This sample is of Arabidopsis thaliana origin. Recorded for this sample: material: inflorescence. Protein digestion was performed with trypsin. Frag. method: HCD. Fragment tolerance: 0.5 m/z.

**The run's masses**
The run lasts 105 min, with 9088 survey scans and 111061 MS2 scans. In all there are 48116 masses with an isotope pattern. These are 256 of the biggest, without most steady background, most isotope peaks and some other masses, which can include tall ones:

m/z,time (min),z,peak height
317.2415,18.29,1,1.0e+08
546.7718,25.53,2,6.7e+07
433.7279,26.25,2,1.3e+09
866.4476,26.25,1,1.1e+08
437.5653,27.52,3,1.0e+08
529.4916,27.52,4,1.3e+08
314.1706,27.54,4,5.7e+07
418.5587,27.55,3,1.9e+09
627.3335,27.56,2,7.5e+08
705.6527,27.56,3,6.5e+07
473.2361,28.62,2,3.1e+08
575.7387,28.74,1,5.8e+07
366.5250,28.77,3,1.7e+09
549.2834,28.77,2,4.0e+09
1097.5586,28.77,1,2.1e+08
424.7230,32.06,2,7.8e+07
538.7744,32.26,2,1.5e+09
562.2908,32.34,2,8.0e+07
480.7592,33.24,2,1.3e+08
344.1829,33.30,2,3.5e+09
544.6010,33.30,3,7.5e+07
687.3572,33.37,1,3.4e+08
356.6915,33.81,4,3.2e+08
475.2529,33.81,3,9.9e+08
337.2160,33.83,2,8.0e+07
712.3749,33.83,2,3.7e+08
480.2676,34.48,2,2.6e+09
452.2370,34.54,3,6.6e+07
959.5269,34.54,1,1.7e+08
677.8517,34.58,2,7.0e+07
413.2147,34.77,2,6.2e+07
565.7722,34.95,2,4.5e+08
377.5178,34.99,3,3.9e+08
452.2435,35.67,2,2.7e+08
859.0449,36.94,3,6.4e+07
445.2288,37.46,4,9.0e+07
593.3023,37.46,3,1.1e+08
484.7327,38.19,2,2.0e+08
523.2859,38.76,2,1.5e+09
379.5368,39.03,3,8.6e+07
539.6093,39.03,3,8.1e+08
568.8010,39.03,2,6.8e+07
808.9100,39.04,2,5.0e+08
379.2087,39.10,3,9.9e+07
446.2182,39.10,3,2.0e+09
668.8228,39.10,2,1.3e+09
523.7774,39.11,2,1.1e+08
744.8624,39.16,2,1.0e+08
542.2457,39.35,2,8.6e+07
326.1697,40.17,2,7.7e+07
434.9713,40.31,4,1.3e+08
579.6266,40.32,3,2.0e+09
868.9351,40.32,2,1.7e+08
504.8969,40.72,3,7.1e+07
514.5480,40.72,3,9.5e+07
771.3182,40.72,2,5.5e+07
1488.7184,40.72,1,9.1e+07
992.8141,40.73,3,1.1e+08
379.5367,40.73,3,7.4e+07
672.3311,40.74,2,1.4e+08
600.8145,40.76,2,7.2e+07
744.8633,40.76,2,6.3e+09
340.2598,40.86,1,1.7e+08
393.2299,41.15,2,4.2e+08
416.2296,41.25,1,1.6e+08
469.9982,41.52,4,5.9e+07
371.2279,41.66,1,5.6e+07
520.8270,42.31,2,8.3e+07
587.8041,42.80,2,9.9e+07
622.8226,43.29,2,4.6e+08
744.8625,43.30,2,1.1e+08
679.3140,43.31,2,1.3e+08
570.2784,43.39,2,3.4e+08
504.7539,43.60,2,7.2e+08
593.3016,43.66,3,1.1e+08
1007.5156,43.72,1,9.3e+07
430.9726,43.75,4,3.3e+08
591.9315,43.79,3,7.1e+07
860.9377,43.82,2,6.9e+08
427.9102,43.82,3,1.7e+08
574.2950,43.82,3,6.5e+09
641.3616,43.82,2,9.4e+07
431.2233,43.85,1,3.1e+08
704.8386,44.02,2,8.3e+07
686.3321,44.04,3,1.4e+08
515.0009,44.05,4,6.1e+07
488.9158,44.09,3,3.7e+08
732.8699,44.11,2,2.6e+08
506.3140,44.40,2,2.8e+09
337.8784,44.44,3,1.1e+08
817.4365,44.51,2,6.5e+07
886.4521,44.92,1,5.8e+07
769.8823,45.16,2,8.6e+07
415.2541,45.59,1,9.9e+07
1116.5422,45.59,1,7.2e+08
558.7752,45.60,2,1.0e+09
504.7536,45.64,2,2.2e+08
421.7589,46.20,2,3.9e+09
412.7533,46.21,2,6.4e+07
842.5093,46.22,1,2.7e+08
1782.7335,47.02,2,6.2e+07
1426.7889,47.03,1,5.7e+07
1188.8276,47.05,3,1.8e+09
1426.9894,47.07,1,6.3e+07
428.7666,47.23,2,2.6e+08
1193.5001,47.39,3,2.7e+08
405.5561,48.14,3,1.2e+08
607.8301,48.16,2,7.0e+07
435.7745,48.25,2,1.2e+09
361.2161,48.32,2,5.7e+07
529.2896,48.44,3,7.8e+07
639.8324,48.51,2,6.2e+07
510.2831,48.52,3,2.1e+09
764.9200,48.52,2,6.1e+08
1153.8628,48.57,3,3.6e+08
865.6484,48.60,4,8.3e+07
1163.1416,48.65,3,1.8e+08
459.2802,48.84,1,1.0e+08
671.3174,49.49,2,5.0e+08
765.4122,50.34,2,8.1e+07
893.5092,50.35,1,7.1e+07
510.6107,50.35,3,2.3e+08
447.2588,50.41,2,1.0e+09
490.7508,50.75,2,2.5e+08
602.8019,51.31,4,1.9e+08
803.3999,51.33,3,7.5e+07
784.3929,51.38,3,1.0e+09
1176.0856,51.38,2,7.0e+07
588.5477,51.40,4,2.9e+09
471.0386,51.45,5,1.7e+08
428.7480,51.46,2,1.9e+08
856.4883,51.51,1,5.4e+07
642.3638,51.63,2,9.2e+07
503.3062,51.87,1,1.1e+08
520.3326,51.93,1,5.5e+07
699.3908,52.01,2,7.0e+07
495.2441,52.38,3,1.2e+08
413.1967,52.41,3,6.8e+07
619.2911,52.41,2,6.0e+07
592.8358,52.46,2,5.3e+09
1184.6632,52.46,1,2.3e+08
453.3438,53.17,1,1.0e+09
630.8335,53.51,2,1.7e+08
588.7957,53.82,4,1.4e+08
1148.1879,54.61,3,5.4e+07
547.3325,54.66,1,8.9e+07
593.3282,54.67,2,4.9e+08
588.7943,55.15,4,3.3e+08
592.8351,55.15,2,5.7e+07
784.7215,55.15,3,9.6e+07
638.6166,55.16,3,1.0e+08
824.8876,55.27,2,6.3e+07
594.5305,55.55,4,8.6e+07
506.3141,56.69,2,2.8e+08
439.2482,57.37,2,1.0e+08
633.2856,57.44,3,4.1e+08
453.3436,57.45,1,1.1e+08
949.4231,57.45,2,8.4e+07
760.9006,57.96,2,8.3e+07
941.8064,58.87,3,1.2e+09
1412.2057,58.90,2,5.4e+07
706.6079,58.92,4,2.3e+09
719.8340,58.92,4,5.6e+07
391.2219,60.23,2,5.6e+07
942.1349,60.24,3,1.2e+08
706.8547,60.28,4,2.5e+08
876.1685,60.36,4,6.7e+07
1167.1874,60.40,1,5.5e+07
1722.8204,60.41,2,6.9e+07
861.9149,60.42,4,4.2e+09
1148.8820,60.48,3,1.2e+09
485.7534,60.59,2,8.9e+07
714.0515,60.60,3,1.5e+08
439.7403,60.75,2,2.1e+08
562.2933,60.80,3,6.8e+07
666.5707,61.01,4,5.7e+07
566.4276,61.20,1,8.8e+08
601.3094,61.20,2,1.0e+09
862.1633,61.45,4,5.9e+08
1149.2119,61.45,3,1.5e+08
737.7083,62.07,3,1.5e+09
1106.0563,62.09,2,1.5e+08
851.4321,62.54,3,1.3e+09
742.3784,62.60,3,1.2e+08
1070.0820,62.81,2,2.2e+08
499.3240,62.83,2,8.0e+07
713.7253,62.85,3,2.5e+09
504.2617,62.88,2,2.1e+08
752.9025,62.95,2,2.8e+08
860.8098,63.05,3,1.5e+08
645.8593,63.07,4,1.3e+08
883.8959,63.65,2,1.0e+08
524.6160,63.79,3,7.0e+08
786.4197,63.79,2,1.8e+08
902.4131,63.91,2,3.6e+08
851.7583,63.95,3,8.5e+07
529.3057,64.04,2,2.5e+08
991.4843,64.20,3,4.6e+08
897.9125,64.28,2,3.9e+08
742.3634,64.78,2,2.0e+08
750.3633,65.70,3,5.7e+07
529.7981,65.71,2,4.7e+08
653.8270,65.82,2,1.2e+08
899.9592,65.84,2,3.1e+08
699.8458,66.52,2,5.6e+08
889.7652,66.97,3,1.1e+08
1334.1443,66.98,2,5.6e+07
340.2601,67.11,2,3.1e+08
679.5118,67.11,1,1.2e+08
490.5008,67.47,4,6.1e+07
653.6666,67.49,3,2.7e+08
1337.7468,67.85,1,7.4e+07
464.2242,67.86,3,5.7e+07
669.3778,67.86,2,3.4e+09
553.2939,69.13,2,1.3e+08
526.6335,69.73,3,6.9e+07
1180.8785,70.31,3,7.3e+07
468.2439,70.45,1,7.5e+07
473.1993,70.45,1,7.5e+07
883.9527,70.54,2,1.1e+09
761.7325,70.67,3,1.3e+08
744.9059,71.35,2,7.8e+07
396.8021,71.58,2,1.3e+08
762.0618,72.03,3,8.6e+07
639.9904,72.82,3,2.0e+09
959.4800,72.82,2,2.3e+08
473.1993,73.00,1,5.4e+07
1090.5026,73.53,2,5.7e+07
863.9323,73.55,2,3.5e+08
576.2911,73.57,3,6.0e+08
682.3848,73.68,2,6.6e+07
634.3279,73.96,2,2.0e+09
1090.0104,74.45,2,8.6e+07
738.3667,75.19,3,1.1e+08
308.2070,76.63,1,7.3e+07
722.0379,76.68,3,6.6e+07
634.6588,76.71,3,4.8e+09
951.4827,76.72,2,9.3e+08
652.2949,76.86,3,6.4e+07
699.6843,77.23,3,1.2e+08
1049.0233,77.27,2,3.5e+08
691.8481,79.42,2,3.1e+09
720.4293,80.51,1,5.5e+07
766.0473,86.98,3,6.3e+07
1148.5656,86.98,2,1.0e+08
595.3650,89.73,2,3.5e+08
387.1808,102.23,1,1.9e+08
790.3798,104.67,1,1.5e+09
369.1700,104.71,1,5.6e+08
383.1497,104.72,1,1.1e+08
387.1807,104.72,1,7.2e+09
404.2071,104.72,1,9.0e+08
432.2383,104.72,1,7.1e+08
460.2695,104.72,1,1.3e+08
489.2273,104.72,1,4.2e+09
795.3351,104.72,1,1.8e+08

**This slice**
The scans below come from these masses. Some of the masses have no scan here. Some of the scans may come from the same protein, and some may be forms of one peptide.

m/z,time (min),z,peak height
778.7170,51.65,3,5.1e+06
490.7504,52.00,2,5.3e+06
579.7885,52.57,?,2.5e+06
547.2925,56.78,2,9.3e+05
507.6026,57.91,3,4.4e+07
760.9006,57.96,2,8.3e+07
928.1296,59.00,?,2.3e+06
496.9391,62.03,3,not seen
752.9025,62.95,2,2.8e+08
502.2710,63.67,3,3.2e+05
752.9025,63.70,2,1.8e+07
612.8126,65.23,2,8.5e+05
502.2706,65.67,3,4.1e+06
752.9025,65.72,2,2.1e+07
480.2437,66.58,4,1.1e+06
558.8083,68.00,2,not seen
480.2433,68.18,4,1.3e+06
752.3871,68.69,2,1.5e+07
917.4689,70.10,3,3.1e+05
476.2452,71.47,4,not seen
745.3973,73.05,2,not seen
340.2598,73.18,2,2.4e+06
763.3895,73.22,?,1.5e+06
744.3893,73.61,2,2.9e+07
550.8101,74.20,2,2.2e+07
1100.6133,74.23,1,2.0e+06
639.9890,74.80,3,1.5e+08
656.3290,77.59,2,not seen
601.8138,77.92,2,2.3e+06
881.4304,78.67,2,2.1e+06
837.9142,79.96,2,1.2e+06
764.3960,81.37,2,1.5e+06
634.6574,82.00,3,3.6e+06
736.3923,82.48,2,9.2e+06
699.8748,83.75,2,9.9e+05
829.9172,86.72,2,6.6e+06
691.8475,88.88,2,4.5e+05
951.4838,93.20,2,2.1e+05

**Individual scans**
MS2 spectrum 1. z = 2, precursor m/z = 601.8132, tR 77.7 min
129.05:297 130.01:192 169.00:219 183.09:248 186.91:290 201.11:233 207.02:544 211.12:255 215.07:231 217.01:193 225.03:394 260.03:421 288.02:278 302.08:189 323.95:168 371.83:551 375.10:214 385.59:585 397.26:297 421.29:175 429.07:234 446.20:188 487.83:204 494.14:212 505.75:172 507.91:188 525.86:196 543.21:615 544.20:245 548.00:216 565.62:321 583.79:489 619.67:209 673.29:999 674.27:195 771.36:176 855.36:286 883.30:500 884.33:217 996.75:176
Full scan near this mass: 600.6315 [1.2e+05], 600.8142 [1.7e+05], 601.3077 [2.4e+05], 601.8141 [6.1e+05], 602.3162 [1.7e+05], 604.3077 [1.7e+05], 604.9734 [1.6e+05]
Best match: SHFGPFPLLTS [99%]
Protein: Transcription factor SPATULA (SPT, Q9FUA4)
Marked peaks: 207.02 is y2, 225.03 is b2, 371.83 is b3, 429.07 is b4, 673.29 is b6, 385.59 is b7 2+, 883.30 is b8, 302.08 is y3-H2O, 855.36 is a8, 674.27 is b6 isotope, 884.33 is b8 isotope

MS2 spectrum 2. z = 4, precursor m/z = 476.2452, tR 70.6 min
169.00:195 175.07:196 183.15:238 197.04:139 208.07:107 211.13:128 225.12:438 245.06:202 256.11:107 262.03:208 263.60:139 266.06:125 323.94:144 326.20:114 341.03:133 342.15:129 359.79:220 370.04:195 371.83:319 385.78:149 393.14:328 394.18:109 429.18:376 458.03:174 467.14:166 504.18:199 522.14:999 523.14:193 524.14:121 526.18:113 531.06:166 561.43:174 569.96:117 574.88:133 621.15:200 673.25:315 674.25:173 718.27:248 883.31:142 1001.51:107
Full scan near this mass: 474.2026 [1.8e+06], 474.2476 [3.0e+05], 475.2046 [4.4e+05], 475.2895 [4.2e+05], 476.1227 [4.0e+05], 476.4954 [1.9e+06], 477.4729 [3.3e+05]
Compared with scan 1, the neutral mass is about 699.34 Da heavier. Shared peaks include scan 1's b2, b4, b6, b7 2+ and b8.
Best match: SHFGPFPLLTSPVEMSR [99%]
Protein: Transcription factor SPATULA (SPT, Q9FUA4)
Marked peaks: 175.07 is y1, 262.03 is y2, 393.14 is y3, 522.14 is y4, 621.15 is y5, 718.27 is y6, 359.79 is y6 2+, 225.12 is b2, 429.18 is b4, 526.18 is b5, 263.60 is b5 2+, 673.25 is b6, 385.78 is b7 2+, 883.31 is b8, 245.06 is y2-NH3, 504.18 is y4-H2O, 197.04 is a2 or y3 2+, 394.18 is y3 isotope, 523.14 is y4 isotope, 674.25 is b6 isotope

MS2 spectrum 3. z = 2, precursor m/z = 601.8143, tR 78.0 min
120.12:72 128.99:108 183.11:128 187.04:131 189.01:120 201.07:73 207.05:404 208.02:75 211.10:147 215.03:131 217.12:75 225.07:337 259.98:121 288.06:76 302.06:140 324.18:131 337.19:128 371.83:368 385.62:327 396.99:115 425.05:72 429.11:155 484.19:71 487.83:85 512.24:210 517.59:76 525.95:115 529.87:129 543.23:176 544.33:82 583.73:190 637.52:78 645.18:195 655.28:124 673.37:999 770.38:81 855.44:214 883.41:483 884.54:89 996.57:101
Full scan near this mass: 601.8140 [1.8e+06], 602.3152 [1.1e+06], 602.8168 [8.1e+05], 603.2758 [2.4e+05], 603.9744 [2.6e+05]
Same precursor as scan 1 and at about the same time. Recurring here: that scan's b2, b3, b4, b6, b7 2+, b8 and y2.
Best match: SHFGPFPLLTS [99%]
Protein: Transcription factor SPATULA (SPT, Q9FUA4)
Marked peaks: 207.05 is y2, 225.07 is b2, 371.83 is b3, 429.11 is b4, 525.95 is b5, 673.37 is b6, 337.19 is b6 2+, 770.38 is b7, 385.62 is b7 2+, 883.41 is b8, 996.57 is b9, 189.01 is y2-H2O, 302.06 is y3-H2O, 512.24 is y5-H2O, 655.28 is b6-H2O, 855.44 is a8, 120.12 is imm F, 884.54 is b8 isotope

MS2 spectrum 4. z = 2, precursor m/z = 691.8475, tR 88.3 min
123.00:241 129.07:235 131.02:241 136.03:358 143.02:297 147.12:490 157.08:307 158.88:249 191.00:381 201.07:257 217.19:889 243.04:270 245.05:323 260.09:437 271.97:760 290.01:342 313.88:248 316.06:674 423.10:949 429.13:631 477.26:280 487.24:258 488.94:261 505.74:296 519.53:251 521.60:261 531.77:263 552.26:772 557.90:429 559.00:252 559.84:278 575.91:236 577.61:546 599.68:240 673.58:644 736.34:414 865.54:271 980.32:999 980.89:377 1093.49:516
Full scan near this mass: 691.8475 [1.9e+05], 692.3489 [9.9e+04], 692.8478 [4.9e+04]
Best match: ASMLDEAIEYLK [99%]
Protein: Transcription factor SPATULA (SPT, Q9FUA4) (or a close relative)
Marked peaks: 147.12 is y1, 260.09 is y2, 423.10 is y3, 552.26 is y4, 736.34 is y6, 865.54 is y7, 980.32 is y8, 1093.49 is y9, 158.88 is b2, 290.01 is b3, 129.07 is y1-H2O, 243.04 is y2-NH3, 271.97 is b3-H2O, 131.02 is a2, 136.03 is imm Y

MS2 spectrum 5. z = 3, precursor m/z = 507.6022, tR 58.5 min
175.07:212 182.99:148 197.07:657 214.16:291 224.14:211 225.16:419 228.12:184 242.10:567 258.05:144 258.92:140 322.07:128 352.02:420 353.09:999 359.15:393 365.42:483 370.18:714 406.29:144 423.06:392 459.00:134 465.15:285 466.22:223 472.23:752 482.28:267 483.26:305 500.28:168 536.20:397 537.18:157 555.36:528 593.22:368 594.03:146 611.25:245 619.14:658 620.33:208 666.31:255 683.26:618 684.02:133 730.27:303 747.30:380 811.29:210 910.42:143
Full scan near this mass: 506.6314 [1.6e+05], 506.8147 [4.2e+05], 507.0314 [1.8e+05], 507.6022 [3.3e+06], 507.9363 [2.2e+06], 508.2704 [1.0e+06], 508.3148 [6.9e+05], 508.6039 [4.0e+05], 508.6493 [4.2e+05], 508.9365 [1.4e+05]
Best match: QLQLQVQM(+15.99)LTM(+15.99)R [99%]
Protein: Transcription factor SPATULA (SPT, Q9FUA4)
Marked peaks: 175.07 is y1, 322.07 is y2, 423.06 is y3, 536.20 is y4, 683.26 is y5, 811.29 is y6, 406.29 is y6 2+, 910.42 is y7, 242.10 is b2, 370.18 is b3, 483.26 is b4, 611.25 is b5, 666.31 is y5-NH3, 224.14 is b2-H2O, 353.09 is b3-NH3, 465.15 is b4-H2O, 214.16 is a2, 537.18 is y4 isotope

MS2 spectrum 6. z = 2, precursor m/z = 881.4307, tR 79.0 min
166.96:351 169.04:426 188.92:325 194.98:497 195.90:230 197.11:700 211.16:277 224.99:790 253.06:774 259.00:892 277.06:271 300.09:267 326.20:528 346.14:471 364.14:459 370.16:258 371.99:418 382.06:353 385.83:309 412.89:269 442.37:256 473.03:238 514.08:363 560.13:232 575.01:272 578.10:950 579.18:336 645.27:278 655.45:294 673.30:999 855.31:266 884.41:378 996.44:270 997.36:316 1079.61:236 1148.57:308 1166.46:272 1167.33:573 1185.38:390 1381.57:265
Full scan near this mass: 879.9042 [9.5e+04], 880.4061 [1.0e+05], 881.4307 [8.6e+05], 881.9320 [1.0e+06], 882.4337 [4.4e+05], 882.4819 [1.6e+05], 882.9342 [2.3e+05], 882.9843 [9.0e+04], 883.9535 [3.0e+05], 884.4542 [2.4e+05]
Against scan 2, this peptide measures about 140.10 Da lighter. Recurring here: scan 2's b2 and b6. Shifted by that mass: scan 2's y3 to 253.06 (y2 here), y4 to 382.06 (y3 here), y6 to 578.10 (y5 here).
Best match: SHFGPFPLLTSPVEM(+15.99)S [99%]
Protein: Transcription factor SPATULA (SPT, Q9FUA4)
Marked peaks: 253.06 is y2, 382.06 is y3, 578.10 is y5, 224.99 is b2, 371.99 is b3, 673.30 is b6, 442.37 is b8 2+, 996.44 is b9, 560.13 is y5-H2O, 655.45 is b6-H2O, 1079.61 is b10-H2O, 1166.46 is b11-H2O, 197.11 is a2, 645.27 is a6, 855.31 is a8, 579.18 is y5 isotope

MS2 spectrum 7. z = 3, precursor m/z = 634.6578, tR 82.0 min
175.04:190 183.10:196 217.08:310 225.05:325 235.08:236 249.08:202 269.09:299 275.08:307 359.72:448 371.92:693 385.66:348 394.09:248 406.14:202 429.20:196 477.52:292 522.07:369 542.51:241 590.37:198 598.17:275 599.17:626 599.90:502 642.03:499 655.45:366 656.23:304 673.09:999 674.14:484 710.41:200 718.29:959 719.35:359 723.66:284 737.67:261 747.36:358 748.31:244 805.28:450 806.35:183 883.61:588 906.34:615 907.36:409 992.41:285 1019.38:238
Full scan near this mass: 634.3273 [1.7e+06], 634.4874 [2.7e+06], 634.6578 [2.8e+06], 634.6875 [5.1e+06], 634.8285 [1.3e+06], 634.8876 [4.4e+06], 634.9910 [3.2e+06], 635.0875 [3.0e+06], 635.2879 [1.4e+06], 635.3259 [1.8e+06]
Same neutral mass as scan 2, at another charge, but 11 min later. Shared peaks include scan 2's b2, b4, b6, b7 2+, y1, y4, y6 and y6 2+.
Best match: SHFGPFPLLTSPVEMSR [99%]
Protein: Transcription factor SPATULA (SPT, Q9FUA4)
Marked peaks: 175.04 is y1, 522.07 is y4, 718.29 is y6, 359.72 is y6 2+, 805.28 is y7, 906.34 is y8, 1019.38 is y9, 737.67 is y13 2+, 225.05 is b2, 371.92 is b3, 429.20 is b4, 673.09 is b6, 385.66 is b7 2+, 674.14 is b6 isotope, 719.35 is y6 isotope, 806.35 is y7 isotope, 907.36 is y8 isotope

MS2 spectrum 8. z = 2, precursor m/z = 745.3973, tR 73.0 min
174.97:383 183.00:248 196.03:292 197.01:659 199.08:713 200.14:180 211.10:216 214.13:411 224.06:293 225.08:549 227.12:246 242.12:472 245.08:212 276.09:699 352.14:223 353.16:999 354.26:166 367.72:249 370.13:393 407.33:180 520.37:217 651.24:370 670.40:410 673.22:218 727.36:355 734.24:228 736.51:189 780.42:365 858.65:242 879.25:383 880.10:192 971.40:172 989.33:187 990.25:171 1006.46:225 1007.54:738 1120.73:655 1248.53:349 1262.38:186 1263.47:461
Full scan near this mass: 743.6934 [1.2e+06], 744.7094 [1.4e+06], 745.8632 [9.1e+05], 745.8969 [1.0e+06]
Relative to scan 5, the neutral mass is about 31.00 Da lighter. Shared peaks include scan 5's b2, b3 and y1. Shifted by that mass: scan 5's y6 to 780.42, y7 to 879.25.
Best match: QLQLQVQ(+0.98)MLTMR [99%]
Protein: Transcription factor SPATULA (SPT, Q9FUA4)
Marked peaks: 174.97 is y1, 407.33 is y3, 520.37 is y4, 651.24 is y5, 780.42 is y6, 879.25 is y7, 1007.54 is y8, 1120.73 is y9, 1248.53 is y10, 242.12 is b2, 370.13 is b3, 989.33 is y8-H2O, 224.06 is b2-H2O, 225.08 is b2-NH3, 352.14 is b3-H2O, 353.16 is b3-NH3, 214.13 is a2, 736.51 is prec-H2O 2+, 354.26 is b3-NH3 isotope, 880.10 is y7 isotope

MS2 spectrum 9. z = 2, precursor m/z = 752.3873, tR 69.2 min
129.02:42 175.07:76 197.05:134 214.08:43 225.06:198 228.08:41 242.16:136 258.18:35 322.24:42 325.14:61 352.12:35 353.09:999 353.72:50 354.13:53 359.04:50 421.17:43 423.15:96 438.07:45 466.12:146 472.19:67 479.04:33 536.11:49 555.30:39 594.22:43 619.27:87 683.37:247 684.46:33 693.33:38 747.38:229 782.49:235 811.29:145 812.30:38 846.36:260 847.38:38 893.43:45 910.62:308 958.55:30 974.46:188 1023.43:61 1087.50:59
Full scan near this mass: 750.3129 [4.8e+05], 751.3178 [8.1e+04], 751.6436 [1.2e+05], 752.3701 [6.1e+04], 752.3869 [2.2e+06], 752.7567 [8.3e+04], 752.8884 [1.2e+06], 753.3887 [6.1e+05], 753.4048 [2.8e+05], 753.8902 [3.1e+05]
Against scan 5, the neutral mass is about 17.02 Da lighter. Recurring here: that scan's y1, y2, y3, y4, y5, y6 and y7. Moved by the same mass: that scan's b2 to 225.06, b3 to 353.09, b4 to 466.12, b5 to 594.22.
Best match: (-17.03)-QLQLQVQM(+15.99)LTM(+15.99)R [99%]
Protein: Transcription factor SPATULA (SPT, Q9FUA4)
Marked peaks: 175.07 is y1, 322.24 is y2, 423.15 is y3, 536.11 is y4, 683.37 is y5, 811.29 is y6, 910.62 is y7, 225.06 is b2, 353.09 is b3, 466.12 is b4, 594.22 is b5, 693.33 is b6, 893.43 is y7-NH3, 197.05 is a2, 325.14 is a3, 684.46 is y5 isotope, 812.30 is y6 isotope

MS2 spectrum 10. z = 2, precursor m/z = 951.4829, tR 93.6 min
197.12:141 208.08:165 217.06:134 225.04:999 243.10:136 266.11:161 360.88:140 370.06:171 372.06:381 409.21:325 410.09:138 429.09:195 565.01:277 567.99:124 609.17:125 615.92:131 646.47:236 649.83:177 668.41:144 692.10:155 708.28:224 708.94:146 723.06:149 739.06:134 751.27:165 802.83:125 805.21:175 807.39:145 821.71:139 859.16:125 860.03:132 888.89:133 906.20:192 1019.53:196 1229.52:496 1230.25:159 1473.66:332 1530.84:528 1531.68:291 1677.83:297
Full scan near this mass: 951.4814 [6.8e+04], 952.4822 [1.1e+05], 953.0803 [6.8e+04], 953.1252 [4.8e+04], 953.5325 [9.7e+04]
The same neutral mass as scan 7, in a different charge state, but 12 min later. Shared peaks include scan 7's b2, b3, b4, y7, y8 and y9.
Best match: SHFGPFPLLTSPVEMSR [90%]
Protein: Transcription factor SPATULA (SPT, Q9FUA4)
Marked peaks: 805.21 is y7, 906.20 is y8, 1019.53 is y9, 1229.52 is y11, 1473.66 is y13, 1530.84 is y14, 1677.83 is y15, 225.04 is b2, 372.06 is b3, 429.09 is b4, 197.12 is a2, 1531.68 is y14 isotope

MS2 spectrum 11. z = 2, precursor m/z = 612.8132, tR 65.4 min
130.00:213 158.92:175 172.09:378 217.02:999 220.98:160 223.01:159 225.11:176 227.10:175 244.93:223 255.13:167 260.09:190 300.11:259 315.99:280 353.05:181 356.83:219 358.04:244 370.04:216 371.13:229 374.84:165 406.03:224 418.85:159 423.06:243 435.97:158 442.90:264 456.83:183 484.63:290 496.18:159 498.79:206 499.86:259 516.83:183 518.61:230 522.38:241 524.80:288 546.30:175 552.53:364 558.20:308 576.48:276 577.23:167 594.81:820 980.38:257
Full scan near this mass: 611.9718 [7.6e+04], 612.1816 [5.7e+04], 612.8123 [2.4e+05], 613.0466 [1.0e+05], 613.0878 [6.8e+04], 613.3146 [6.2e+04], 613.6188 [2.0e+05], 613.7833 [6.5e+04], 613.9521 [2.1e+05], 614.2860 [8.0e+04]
Relative to scan 4, the neutral mass is about 158.07 Da lighter. The peaks in common include scan 4's y2, y3, y4 and y8.
Best match: MLDEAIEYLK [50%]; or something else [50%]
Protein: Transcription factor SPATULA (SPT, Q9FUA4) (or a close relative), if the peptide is right
Marked peaks: 260.09 is y2, 423.06 is y3, 552.53 is y4, 980.38 is y8, 244.93 is b2, 130.00 is y1-NH3, 227.10 is b2-H2O, 217.02 is a2

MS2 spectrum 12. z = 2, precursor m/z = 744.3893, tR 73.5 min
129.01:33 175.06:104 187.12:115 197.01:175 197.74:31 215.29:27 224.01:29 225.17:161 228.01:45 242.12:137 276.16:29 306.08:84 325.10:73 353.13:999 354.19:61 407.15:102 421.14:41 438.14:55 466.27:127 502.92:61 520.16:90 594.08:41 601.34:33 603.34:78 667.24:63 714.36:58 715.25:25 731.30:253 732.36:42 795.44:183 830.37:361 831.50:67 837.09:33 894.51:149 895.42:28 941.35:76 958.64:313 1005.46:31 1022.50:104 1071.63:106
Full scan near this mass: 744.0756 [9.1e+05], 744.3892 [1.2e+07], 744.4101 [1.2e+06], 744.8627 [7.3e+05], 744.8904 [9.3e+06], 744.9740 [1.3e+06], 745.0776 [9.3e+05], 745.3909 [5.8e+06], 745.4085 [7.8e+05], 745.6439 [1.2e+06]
Compared with scan 9, this peptide measures about 16.00 Da lighter. Recurring here: that scan's b2, b3, b4 and y1. Moved by the same mass: that scan's y2 to 306.08, y3 to 407.15, y4 to 520.16, y5 to 667.24, y6 to 795.44.
Best match: (-17.03)-QLQLQVQM(+15.99)LTMR [99%]
Protein: Transcription factor SPATULA (SPT, Q9FUA4)
Marked peaks: 175.06 is y1, 306.08 is y2, 407.15 is y3, 520.16 is y4, 667.24 is y5, 795.44 is y6, 894.51 is y7, 1022.50 is y8, 225.17 is b2, 353.13 is b3, 466.27 is b4, 1005.46 is y8-NH3, 197.01 is a2, 325.10 is a3, 438.14 is a4, 354.19 is b3 isotope, 895.42 is y7 isotope

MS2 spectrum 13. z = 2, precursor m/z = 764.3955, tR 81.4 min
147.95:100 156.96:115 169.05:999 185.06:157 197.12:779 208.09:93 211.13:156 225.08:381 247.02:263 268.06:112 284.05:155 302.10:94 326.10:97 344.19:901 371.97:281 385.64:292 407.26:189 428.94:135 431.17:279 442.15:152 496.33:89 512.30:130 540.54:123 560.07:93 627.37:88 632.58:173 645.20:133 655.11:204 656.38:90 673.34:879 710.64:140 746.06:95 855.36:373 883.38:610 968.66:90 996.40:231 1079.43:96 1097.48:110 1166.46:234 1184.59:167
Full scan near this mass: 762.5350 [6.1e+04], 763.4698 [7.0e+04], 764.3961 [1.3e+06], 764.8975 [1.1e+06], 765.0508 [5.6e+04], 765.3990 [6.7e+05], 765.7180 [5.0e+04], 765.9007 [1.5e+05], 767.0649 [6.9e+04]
Compared with scan 3, this peptide measures about 325.16 Da heavier. The peaks in common include that scan's b2, b3, b4, b6, b7 2+, b8 and b9.
Best match: SHFGPFPLLTSPVE [99%]
Protein: Transcription factor SPATULA (SPT, Q9FUA4)
Marked peaks: 147.95 is y1, 247.02 is y2, 431.17 is y4, 855.36 is y8, 225.08 is b2, 371.97 is b3, 428.94 is b4, 673.34 is b6, 385.64 is b7 2+, 883.38 is b8, 442.15 is b8 2+, 996.40 is b9, 1097.48 is b10, 1184.59 is b11, 326.10 is y3-H2O, 655.11 is b6-H2O, 1079.43 is b10-H2O, 1166.46 is b11-H2O, 197.12 is a2, 344.19 is y3 or a3, 645.20 is y6 or a6

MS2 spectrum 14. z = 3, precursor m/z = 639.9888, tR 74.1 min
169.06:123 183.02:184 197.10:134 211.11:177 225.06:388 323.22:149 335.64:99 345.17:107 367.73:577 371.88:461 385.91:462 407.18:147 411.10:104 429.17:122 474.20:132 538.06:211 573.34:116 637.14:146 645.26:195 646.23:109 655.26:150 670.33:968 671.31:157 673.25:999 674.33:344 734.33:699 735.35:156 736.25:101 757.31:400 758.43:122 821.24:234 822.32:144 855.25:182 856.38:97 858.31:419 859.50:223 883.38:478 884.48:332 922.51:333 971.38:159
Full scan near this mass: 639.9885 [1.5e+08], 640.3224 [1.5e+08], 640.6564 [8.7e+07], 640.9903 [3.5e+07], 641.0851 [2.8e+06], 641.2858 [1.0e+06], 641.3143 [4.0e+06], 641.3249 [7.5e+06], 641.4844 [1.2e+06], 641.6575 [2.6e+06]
Compared with scan 2, this peptide measures about 15.99 Da heavier. Recurring here: that scan's b2, b4, b6, b7 2+ and b8. Shifted by that mass, divided by the ion's charge: scan 2's y4 to 538.06, y5 to 637.14, y6 to 734.33, y6 2+ to 367.73.
Best match: SHFGPFPLLTSPVEM(+15.99)SR [99%]
Protein: Transcription factor SPATULA (SPT, Q9FUA4)
Marked peaks: 538.06 is y4, 637.14 is y5, 734.33 is y6, 367.73 is y6 2+, 821.24 is y7, 922.51 is y8, 225.06 is b2, 371.88 is b3, 429.17 is b4, 673.25 is b6, 385.91 is b7 2+, 883.38 is b8, 655.26 is b6-H2O, 197.10 is a2, 645.26 is a6, 411.10 is b4-H2O or y7 2+, 674.33 is b6 isotope, 735.35 is y6 isotope, 822.32 is y7 isotope, 884.48 is b8 isotope

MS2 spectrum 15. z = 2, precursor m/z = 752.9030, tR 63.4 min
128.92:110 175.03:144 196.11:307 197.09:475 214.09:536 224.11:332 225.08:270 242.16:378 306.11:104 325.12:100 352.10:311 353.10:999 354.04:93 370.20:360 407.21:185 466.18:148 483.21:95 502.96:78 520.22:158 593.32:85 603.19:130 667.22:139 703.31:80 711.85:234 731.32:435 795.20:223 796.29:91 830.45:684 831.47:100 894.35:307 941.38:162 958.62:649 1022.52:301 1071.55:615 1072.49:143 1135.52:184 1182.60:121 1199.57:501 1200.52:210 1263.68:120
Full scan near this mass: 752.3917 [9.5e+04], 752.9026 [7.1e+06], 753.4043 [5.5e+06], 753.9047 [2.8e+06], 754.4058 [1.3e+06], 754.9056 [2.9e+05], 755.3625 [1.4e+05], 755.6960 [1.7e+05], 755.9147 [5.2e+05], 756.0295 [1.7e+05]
Relative to scan 5, the neutral mass is about 15.99 Da lighter. The peaks in common include scan 5's b2, b3, b4 and y1. Shifted by that mass: that scan's y2 to 306.11, y3 to 407.21, y4 to 520.22, y5 to 667.22, y6 to 795.20.
Best match: QLQLQVQM(+15.99)LTMR [99%]
Protein: Transcription factor SPATULA (SPT, Q9FUA4)
Marked peaks: 175.03 is y1, 306.11 is y2, 407.21 is y3, 520.22 is y4, 667.22 is y5, 795.20 is y6, 894.35 is y7, 1022.52 is y8, 1135.52 is y9, 1263.68 is y10, 242.16 is b2, 370.20 is b3, 483.21 is b4, 1199.57 is b10, 502.96 is y8-H2O 2+, 224.11 is b2-H2O, 352.10 is b3-H2O, 353.10 is b3-NH3, 466.18 is b4-NH3, 593.32 is b5-H2O, 1182.60 is b10-NH3, 214.09 is a2, 354.04 is b3-NH3 isotope, 796.29 is y6 isotope, 1200.52 is b10 isotope

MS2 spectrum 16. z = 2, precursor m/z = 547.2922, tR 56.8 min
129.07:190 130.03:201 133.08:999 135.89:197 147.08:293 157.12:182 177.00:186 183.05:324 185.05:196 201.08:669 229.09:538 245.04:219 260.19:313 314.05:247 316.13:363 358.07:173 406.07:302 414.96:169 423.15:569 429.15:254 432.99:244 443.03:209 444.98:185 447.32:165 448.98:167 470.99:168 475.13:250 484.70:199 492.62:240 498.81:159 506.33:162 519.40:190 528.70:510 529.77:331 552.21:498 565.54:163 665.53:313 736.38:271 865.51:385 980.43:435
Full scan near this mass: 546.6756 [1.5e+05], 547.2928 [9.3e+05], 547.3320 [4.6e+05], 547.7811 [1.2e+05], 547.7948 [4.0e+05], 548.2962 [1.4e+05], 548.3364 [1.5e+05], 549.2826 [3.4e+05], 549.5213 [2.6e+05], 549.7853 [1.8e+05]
Compared with scan 4, this peptide measures about 289.11 Da lighter. Shared peaks include that scan's y1, y2, y3, y4, y6, y7 and y8.
Best match: LDEAIEYLK [99%]
Protein: Transcription factor SPATULA (SPT, Q9FUA4) (or a close relative)
Marked peaks: 147.08 is y1, 260.19 is y2, 423.15 is y3, 552.21 is y4, 665.53 is y5, 736.38 is y6, 865.51 is y7, 980.43 is y8, 229.09 is b2, 358.07 is b3, 429.15 is b4, 129.07 is y1-H2O, 130.03 is y1-NH3, 201.08 is a2

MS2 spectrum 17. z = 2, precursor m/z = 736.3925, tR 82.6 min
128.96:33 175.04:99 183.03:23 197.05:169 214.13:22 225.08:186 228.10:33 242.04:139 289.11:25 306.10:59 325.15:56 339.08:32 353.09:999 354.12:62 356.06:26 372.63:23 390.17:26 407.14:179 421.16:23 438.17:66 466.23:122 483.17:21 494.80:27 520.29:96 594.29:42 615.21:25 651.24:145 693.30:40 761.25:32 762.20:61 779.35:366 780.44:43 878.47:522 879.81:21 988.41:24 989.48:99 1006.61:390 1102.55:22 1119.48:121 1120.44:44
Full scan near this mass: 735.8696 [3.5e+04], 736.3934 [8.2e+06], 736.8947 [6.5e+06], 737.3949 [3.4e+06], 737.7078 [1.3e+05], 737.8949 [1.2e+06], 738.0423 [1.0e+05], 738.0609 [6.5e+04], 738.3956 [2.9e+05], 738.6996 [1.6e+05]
Relative to scan 12, the neutral mass is about 15.99 Da lighter. Recurring here: that scan's b2, b3, b4, y1, y2, y3 and y4. Moved by the same mass: that scan's y5 to 651.24, y6 to 779.35, y7 to 878.47, y8 to 1006.61.
Best match: (-17.03)-QLQLQVQMLTMR [99%]
Protein: Transcription factor SPATULA (SPT, Q9FUA4)
Marked peaks: 175.04 is y1, 306.10 is y2, 407.14 is y3, 520.29 is y4, 651.24 is y5, 779.35 is y6, 878.47 is y7, 1006.61 is y8, 1119.48 is y9, 225.08 is b2, 353.09 is b3, 466.23 is b4, 594.29 is b5, 693.30 is b6, 289.11 is y2-NH3, 761.25 is y6-H2O, 988.41 is y8-H2O, 989.48 is y8-NH3, 494.80 is y8-H2O 2+, 1102.55 is y9-NH3, 197.05 is a2, 325.15 is a3, 438.17 is a4, 354.12 is b3 isotope, 780.44 is y6 isotope, 1120.44 is y9 isotope

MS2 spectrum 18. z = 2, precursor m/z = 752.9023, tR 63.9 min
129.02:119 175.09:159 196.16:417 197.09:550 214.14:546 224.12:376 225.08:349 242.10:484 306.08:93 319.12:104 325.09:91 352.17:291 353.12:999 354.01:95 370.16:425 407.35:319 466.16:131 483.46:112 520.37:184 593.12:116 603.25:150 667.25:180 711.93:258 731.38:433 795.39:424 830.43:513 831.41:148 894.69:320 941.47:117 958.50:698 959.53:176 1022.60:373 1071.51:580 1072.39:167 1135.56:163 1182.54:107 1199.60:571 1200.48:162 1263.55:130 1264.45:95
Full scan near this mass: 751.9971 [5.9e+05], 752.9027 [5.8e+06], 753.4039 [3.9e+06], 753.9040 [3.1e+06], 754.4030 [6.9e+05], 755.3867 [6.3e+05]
The same precursor as scan 15. Recurring here: scan 15's y3, y4, y5, y6, y7, y8, y9 and y10.
Best match: QLQLQVQM(+15.99)LTMR [99%]
Protein: Transcription factor SPATULA (SPT, Q9FUA4)
Marked peaks: 175.09 is y1, 306.08 is y2, 407.35 is y3, 520.37 is y4, 667.25 is y5, 795.39 is y6, 894.69 is y7, 1022.60 is y8, 1135.56 is y9, 1263.55 is y10, 242.10 is b2, 370.16 is b3, 483.46 is b4, 1199.60 is b10, 224.12 is b2-H2O, 352.17 is b3-H2O, 353.12 is b3-NH3, 466.16 is b4-NH3, 1182.54 is b10-NH3, 214.14 is a2, 354.01 is b3-NH3 isotope, 1200.48 is b10 isotope, 1264.45 is y10 isotope

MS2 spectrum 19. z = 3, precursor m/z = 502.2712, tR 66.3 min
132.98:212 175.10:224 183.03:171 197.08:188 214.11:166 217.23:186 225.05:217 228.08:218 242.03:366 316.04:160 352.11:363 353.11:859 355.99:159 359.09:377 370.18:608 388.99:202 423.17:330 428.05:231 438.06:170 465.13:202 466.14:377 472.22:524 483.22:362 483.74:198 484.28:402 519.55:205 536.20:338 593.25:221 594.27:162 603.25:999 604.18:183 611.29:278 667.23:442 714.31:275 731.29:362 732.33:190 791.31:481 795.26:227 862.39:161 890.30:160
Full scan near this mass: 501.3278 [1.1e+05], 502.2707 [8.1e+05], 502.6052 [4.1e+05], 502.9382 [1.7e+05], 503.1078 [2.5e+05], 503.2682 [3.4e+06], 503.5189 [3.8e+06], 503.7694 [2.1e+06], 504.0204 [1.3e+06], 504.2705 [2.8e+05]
Same neutral mass as scan 15, in a different charge state, but 3 min later. A modification may sit on another residue here, which would move the fragments between the two sites. Shared peaks include scan 15's b2, b3, b4, y1, y5 and y6.
Best match: QLQLQVQMLTM(+15.99)R [99%]
Protein: Transcription factor SPATULA (SPT, Q9FUA4)
Marked peaks: 175.10 is y1, 423.17 is y3, 536.20 is y4, 667.23 is y5, 795.26 is y6, 242.03 is b2, 370.18 is b3, 483.22 is b4, 611.29 is b5, 355.99 is b6 2+, 225.05 is b2-NH3, 352.11 is b3-H2O, 353.11 is b3-NH3, 465.13 is b4-H2O, 593.25 is b5-H2O, 214.11 is a2

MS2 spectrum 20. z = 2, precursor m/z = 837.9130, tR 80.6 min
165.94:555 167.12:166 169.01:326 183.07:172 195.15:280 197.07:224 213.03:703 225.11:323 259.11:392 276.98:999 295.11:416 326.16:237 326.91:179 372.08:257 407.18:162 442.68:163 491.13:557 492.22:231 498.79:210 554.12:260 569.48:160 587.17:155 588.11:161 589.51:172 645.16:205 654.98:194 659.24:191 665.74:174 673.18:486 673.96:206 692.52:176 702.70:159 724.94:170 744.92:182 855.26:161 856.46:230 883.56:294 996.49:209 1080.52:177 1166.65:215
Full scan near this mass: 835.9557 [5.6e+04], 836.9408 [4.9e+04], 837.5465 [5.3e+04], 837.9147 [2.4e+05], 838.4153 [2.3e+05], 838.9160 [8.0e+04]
Compared with scan 6, the neutral mass is about 87.04 Da lighter. Shared peaks include that scan's b2, b3, b6 and b9. Shifted by that mass: scan 6's y2 to 165.94 (y1 here), y3 to 295.11 (y2 here), y5 to 491.13 (y4 here).
Best match: SHFGPFPLLTSPVEM(+15.99) [99%]
Protein: Transcription factor SPATULA (SPT, Q9FUA4)
Marked peaks: 165.94 is y1, 295.11 is y2, 491.13 is y4, 225.11 is b2, 372.08 is b3, 673.18 is b6, 883.56 is b8, 996.49 is b9, 498.79 is b9 2+, 1166.65 is b11-H2O, 197.07 is a2, 645.16 is a6, 492.22 is y4 isotope

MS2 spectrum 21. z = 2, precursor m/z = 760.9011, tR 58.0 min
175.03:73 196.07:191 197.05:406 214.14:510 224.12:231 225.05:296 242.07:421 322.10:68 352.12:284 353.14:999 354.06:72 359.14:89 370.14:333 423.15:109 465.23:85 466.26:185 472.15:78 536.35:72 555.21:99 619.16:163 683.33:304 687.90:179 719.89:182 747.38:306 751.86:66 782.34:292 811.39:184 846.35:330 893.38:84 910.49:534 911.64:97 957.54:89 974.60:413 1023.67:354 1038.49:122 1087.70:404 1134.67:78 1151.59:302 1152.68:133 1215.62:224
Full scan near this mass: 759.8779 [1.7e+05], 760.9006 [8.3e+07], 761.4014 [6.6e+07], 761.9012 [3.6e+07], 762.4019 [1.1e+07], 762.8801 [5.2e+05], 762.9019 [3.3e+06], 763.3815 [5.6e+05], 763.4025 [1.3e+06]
Same neutral mass as scan 5, at another charge. Recurring here: that scan's b3, y1, y2, y3, y4, y5, y6 and y7.
Best match: QLQLQVQM(+15.99)LTM(+15.99)R [99%]
Protein: Transcription factor SPATULA (SPT, Q9FUA4)
Marked peaks: 175.03 is y1, 322.10 is y2, 423.15 is y3, 536.35 is y4, 683.33 is y5, 811.39 is y6, 910.49 is y7, 1038.49 is y8, 1151.59 is y9, 242.07 is b2, 370.14 is b3, 893.38 is y7-NH3, 1134.67 is y9-NH3, 687.90 is y11-H2O 2+, 224.12 is b2-H2O, 225.05 is b2-NH3, 352.12 is b3-H2O, 353.14 is b3-NH3, 465.23 is b4-H2O, 466.26 is b4-NH3, 214.14 is a2, 957.54 is a8, 751.86 is prec-H2O 2+, 354.06 is b3-NH3 isotope, 911.64 is y7 isotope, 1152.68 is y9 isotope

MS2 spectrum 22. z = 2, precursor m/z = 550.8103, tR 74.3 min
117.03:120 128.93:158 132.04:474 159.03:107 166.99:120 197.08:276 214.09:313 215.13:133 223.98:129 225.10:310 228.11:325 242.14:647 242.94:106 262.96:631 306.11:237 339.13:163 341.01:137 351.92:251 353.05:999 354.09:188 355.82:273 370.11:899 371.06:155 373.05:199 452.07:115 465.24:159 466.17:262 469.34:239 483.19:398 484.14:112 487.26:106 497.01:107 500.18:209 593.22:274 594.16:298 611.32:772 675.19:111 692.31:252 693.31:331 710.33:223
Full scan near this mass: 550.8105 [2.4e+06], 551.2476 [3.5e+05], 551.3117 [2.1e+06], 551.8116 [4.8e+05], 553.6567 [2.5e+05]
Against scan 18, this peptide measures about 404.18 Da lighter. Shared peaks include scan 18's b2, b3 and b4. Moved by the same mass: scan 18's y5 to 262.96 (y2 here).
Best match: QLQLQVQML [99%]
Protein: Transcription factor SPATULA (SPT, Q9FUA4)
Marked peaks: 132.04 is y1, 262.96 is y2, 242.14 is b2, 370.11 is b3, 483.19 is b4, 611.32 is b5, 710.33 is b6, 373.05 is y3-H2O, 223.98 is b2-H2O, 225.10 is b2-NH3, 353.05 is b3-NH3, 465.24 is b4-H2O, 466.17 is b4-NH3, 593.22 is b5-H2O, 594.16 is b5-NH3, 692.31 is b6-H2O, 693.31 is b6-NH3, 214.09 is a2, 354.09 is b3-NH3 isotope, 371.06 is b3 isotope, 484.14 is b4 isotope

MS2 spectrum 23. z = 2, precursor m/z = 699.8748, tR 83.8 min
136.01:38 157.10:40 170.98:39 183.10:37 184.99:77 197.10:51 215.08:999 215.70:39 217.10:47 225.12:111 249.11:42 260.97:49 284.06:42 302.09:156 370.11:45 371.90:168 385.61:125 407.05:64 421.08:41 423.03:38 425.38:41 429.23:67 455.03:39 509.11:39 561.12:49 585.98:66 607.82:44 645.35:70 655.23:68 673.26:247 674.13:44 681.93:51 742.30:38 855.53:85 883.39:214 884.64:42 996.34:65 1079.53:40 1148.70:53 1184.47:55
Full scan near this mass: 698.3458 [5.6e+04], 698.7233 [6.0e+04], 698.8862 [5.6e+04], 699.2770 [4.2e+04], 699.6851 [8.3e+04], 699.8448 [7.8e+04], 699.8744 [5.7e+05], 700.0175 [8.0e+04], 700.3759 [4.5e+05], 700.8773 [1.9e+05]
Against scan 13, the neutral mass is about 129.04 Da lighter. The peaks in common include scan 13's b2, b3, b4, b6, b7 2+, b8, b9 and b11. Moved by the same mass: that scan's y4 to 302.09 (y3 here).
Best match: SHFGPFPLLTSPV [99%]
Protein: Transcription factor SPATULA (SPT, Q9FUA4)
Marked peaks: 215.08 is y2, 302.09 is y3, 225.12 is b2, 371.90 is b3, 429.23 is b4, 673.26 is b6, 385.61 is b7 2+, 883.39 is b8, 996.34 is b9, 1184.47 is b11, 284.06 is y3-H2O, 655.23 is b6-H2O, 1079.53 is b10-H2O, 645.35 is a6, 742.30 is a7, 855.53 is y8-H2O or a8, 674.13 is b6 isotope

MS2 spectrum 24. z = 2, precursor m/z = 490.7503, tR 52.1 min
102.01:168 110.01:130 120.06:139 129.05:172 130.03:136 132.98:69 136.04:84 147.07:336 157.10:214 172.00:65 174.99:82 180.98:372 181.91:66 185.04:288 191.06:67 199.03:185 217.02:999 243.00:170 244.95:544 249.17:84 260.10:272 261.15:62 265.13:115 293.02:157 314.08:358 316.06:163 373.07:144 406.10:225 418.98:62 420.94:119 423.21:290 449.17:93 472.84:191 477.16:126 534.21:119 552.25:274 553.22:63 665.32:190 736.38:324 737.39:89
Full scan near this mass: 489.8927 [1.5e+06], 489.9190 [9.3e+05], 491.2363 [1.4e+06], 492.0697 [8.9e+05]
Against scan 16, this peptide measures about 113.08 Da lighter. The peaks in common include scan 16's y1, y2, y3, y4, y5 and y6. Shifted by that mass: scan 16's b3 to 244.95 (b2 here), b4 to 316.06 (b3 here).
Best match: DEAIEYLK [99%]
Protein: Transcription factor SPATULA (SPT, Q9FUA4) (or a close relative)
Marked peaks: 147.07 is y1, 260.10 is y2, 423.21 is y3, 552.25 is y4, 665.32 is y5, 736.38 is y6, 244.95 is b2, 316.06 is b3, 129.05 is y1-H2O, 534.21 is y4-H2O, 217.02 is a2, 136.04 is imm Y, 553.22 is y4 isotope, 737.39 is y6 isotope

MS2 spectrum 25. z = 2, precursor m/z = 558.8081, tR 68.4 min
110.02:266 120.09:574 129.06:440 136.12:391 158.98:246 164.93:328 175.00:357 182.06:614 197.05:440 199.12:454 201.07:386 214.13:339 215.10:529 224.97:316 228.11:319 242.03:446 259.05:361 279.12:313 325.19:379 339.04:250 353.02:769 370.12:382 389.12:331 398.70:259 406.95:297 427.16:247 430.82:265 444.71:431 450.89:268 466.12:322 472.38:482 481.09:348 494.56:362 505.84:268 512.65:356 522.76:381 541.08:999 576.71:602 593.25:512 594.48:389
Against scan 22, this peptide measures about 16.00 Da heavier. Shared peaks include scan 22's b2 and b3. Shifted by that mass: scan 22's y2 to 279.12.
Best match: QLQLQVQM(+15.99)L [99%]
Protein: Transcription factor SPATULA (SPT, Q9FUA4)
Marked peaks: 279.12 is y2, 406.95 is y3, 242.03 is b2, 370.12 is b3, 214.13 is a2

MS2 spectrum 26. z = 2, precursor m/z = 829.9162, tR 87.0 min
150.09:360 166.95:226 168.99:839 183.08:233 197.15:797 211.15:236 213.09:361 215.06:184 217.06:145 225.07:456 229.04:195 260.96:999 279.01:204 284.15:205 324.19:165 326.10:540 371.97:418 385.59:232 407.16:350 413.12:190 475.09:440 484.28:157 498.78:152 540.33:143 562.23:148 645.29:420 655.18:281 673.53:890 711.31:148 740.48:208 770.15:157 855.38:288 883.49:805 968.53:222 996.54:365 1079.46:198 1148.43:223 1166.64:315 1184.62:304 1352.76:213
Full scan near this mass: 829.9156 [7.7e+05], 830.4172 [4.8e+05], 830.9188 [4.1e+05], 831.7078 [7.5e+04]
Compared with scan 20, this peptide measures about 15.99 Da lighter. Shared peaks include scan 20's b2, b8, b9 and b9 2+. Shifted by that mass: scan 20's y1 to 150.09, y2 to 279.01, y4 to 475.09.
Best match: SHFGPFPLLTSPVEM [99%]
Protein: Transcription factor SPATULA (SPT, Q9FUA4)
Marked peaks: 150.09 is y1, 279.01 is y2, 475.09 is y4, 562.23 is y5, 225.07 is b2, 883.49 is b8, 996.54 is b9, 498.78 is b9 2+, 1184.62 is b11, 655.18 is b6-H2O, 1166.64 is b11-H2O, 197.15 is a2, 1352.76 is a13, 645.29 is a6 or y6-H2O, 968.53 is y9-H2O or a9

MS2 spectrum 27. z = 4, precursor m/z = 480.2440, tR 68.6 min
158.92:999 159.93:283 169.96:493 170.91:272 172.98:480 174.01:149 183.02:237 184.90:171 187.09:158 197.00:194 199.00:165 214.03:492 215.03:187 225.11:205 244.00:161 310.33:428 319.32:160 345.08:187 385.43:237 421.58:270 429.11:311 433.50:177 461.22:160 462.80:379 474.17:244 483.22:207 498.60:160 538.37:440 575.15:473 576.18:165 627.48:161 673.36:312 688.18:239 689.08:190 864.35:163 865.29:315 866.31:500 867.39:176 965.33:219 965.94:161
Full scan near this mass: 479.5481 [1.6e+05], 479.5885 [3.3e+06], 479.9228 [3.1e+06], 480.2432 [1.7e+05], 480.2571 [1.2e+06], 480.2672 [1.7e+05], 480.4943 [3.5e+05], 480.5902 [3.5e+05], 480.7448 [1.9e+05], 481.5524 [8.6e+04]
Same neutral mass as scan 14, in a different charge state, but 6 min earlier. Shared peaks include that scan's b2, b4, b6 and y4.
Best match: SHFGPFPLLTSPVEM(+15.99)SR [99%]
Protein: Transcription factor SPATULA (SPT, Q9FUA4)
Marked peaks: 538.37 is y4, 319.32 is y5 2+, 575.15 is y10 2+, 225.11 is b2, 429.11 is b4, 673.36 is b6, 433.50 is b8-H2O 2+, 197.00 is a2

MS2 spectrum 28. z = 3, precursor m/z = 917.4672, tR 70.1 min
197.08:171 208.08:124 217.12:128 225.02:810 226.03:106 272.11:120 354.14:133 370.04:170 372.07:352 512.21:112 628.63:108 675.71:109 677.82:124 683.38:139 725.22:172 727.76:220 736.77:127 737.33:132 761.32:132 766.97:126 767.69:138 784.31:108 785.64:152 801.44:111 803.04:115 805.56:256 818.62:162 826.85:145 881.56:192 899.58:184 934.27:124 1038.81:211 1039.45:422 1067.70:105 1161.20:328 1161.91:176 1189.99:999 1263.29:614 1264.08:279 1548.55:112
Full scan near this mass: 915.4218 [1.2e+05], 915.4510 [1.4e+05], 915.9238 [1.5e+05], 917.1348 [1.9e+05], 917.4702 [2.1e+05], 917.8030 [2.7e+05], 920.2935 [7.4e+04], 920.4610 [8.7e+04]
Best match: SHFGPFPLLTSPVEMSREGGLTHPR isolated at M+1 [90%]
Protein: Transcription factor SPATULA (SPT, Q9FUA4)
Marked peaks: 272.11 is y2, 737.33 is y7, 934.27 is y17 2+, 1039.45 is y19 2+, 1161.20 is y21 2+, 1189.99 is y22 2+, 1263.29 is y23 2+, 225.02 is b2, 372.07 is b3, 628.63 is b17 3+, 354.14 is b3-H2O, 197.08 is a2, 826.85 is y15 2+ or b23 3+

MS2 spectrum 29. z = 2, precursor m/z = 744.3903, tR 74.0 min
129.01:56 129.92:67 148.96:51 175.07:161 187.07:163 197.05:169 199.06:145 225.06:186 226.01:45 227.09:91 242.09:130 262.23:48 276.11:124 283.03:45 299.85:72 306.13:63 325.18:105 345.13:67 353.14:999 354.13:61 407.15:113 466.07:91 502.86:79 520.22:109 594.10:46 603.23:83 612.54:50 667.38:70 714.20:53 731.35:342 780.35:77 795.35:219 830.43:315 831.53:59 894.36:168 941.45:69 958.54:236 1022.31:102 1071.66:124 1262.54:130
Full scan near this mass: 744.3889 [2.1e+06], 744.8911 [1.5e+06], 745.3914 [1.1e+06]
The same precursor as scan 12. The peaks in common include scan 12's y1, y2, y3, y4, y5, y6, y7 and y8.
Best match: (-17.03)-QLQLQVQM(+15.99)LTMR [99%]
Protein: Transcription factor SPATULA (SPT, Q9FUA4)
Marked peaks: 175.07 is y1, 306.13 is y2, 407.15 is y3, 520.22 is y4, 667.38 is y5, 795.35 is y6, 894.36 is y7, 1022.31 is y8, 225.06 is b2, 353.14 is b3, 466.07 is b4, 502.86 is y8-H2O 2+, 197.05 is a2, 325.18 is a3, 354.13 is b3 isotope

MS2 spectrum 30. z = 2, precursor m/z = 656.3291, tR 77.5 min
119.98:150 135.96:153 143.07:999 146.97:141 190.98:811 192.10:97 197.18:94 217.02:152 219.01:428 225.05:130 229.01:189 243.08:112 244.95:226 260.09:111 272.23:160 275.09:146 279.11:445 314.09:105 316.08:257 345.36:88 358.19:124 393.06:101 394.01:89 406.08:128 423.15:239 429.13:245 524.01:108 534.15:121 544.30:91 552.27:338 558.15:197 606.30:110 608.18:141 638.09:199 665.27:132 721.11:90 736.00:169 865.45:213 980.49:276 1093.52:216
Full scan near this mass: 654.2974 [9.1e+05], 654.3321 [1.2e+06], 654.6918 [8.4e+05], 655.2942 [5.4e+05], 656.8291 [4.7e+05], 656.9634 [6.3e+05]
Compared with scan 4, this peptide measures about 71.04 Da lighter. Shared peaks include scan 4's y1, y2, y3, y4, y7, y8 and y9. Shifted by that mass: that scan's b3 to 219.01 (b2 here), y6 to 665.27 (y5 here).
Best match: SMLDEAIEYLK [99%]
Protein: Transcription factor SPATULA (SPT, Q9FUA4) (or a close relative)
Marked peaks: 146.97 is y1, 260.09 is y2, 423.15 is y3, 552.27 is y4, 665.27 is y5, 865.45 is y7, 980.49 is y8, 1093.52 is y9, 219.01 is b2, 243.08 is y2-NH3, 406.08 is y3-NH3, 534.15 is y4-H2O, 314.09 is b3-H2O, 429.13 is b4-H2O, 558.15 is b5-H2O, 190.98 is a2, 135.96 is imm Y

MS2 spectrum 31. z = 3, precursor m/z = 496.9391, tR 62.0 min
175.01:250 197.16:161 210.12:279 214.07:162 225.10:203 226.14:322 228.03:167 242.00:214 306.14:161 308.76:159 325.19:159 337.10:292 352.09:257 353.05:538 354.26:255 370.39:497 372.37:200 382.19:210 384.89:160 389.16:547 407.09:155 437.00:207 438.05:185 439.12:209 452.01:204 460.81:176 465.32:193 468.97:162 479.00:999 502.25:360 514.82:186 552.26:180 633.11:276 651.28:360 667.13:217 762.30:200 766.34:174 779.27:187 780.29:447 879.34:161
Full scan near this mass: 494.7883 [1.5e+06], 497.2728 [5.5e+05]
Compared with scan 8, the neutral mass is about 0.98 Da lighter. Recurring here: that scan's b2, y1, y3 and y5.
Best match: QLQLQVQMLTMR [99%]
Protein: Transcription factor SPATULA (SPT, Q9FUA4)
Marked peaks: 175.01 is y1, 306.14 is y2, 407.09 is y3, 651.28 is y5, 779.27 is y6, 242.00 is b2, 762.30 is y6-NH3, 352.09 is b3-H2O, 353.05 is b3-NH3, 214.07 is a2

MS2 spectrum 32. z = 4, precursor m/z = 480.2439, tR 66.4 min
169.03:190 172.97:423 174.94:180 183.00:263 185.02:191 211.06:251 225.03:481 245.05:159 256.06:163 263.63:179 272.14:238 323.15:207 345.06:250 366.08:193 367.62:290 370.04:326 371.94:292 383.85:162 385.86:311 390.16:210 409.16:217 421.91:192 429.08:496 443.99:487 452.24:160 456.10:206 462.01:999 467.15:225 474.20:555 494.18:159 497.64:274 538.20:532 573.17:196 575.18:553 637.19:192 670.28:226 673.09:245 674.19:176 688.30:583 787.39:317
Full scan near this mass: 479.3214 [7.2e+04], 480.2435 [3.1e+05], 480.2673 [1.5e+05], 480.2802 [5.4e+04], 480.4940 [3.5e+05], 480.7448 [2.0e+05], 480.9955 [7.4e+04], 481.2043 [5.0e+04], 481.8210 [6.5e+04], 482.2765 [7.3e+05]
Same precursor as scan 27, but 2 min earlier. Shared peaks include that scan's b2, b4, b6, y4 and y10 2+.
Best match: SHFGPFPLLTSPVEM(+15.99)SR [99%]
Protein: Transcription factor SPATULA (SPT, Q9FUA4)
Marked peaks: 174.94 is y1, 409.16 is y3, 538.20 is y4, 637.19 is y5, 367.62 is y6 2+, 462.01 is y8 2+, 575.18 is y10 2+, 225.03 is b2, 371.94 is b3, 429.08 is b4, 263.63 is b5 2+, 673.09 is b6, 385.86 is b7 2+, 245.05 is y2-NH3

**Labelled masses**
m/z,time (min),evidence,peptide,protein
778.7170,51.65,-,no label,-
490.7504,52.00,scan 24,DEAIEYLK,SPT (or a close relative)
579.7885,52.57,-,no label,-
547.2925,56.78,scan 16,LDEAIEYLK,SPT (or a close relative)
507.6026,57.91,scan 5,QLQLQVQM(+15.99)LTM(+15.99)R,SPT
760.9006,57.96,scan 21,QLQLQVQM(+15.99)LTM(+15.99)R,SPT
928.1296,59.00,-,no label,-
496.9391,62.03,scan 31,QLQLQVQMLTMR,SPT
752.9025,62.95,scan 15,QLQLQVQM(+15.99)LTMR,SPT
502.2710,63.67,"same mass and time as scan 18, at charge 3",QLQLQVQM(+15.99)LTMR,SPT
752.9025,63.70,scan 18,QLQLQVQM(+15.99)LTMR,SPT
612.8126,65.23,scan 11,MLDEAIEYLK (uncertain),"SPT (or a close relative), if the peptide is right"
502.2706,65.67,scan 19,QLQLQVQMLTM(+15.99)R,SPT
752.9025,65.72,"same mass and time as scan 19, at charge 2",QLQLQVQMLTM(+15.99)R,SPT
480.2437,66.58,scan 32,SHFGPFPLLTSPVEM(+15.99)SR,SPT
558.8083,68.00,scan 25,QLQLQVQM(+15.99)L,SPT
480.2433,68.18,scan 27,SHFGPFPLLTSPVEM(+15.99)SR,SPT
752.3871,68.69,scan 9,(-17.03)-QLQLQVQM(+15.99)LTM(+15.99)R,SPT
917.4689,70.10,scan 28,SHFGPFPLLTSPVEMSREGGLTHPR isolated at M+1,SPT
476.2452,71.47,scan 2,SHFGPFPLLTSPVEMSR,SPT
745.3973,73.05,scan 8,QLQLQVQ(+0.98)MLTMR,SPT
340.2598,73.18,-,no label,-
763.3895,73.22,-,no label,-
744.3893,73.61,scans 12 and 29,(-17.03)-QLQLQVQM(+15.99)LTMR,SPT
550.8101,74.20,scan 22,QLQLQVQML,SPT
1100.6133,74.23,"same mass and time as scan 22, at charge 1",QLQLQVQML,SPT
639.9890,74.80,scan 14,SHFGPFPLLTSPVEM(+15.99)SR,SPT
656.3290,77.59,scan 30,SMLDEAIEYLK,SPT (or a close relative)
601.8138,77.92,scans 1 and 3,SHFGPFPLLTS,SPT
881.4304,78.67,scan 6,SHFGPFPLLTSPVEM(+15.99)S,SPT
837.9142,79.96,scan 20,SHFGPFPLLTSPVEM(+15.99),SPT
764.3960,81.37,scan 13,SHFGPFPLLTSPVE,SPT
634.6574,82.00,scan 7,SHFGPFPLLTSPVEMSR,SPT
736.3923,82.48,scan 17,(-17.03)-QLQLQVQMLTMR,SPT
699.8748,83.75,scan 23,SHFGPFPLLTSPV,SPT
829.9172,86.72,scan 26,SHFGPFPLLTSPVEM,SPT
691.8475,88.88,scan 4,ASMLDEAIEYLK,SPT (or a close relative)
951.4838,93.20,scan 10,SHFGPFPLLTSPVEMSR,SPT

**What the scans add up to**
- Scans 1, 2, 3, 4, 5, 6, 7, 8, 9, 10, 12, 13, 14, 15, 16, 17, 18, 19, 20, 21, 22, 23, 24, 25, 26, 27, 28, 29, 30, 31 and 32: 13 peptides of Transcription factor SPATULA (SPT, Q9FUA4). These scans cover residues 233-256 and 321-345 of its 373 residues. 4 of the peptides could also come from a close relative. Scan 11 may belong here too.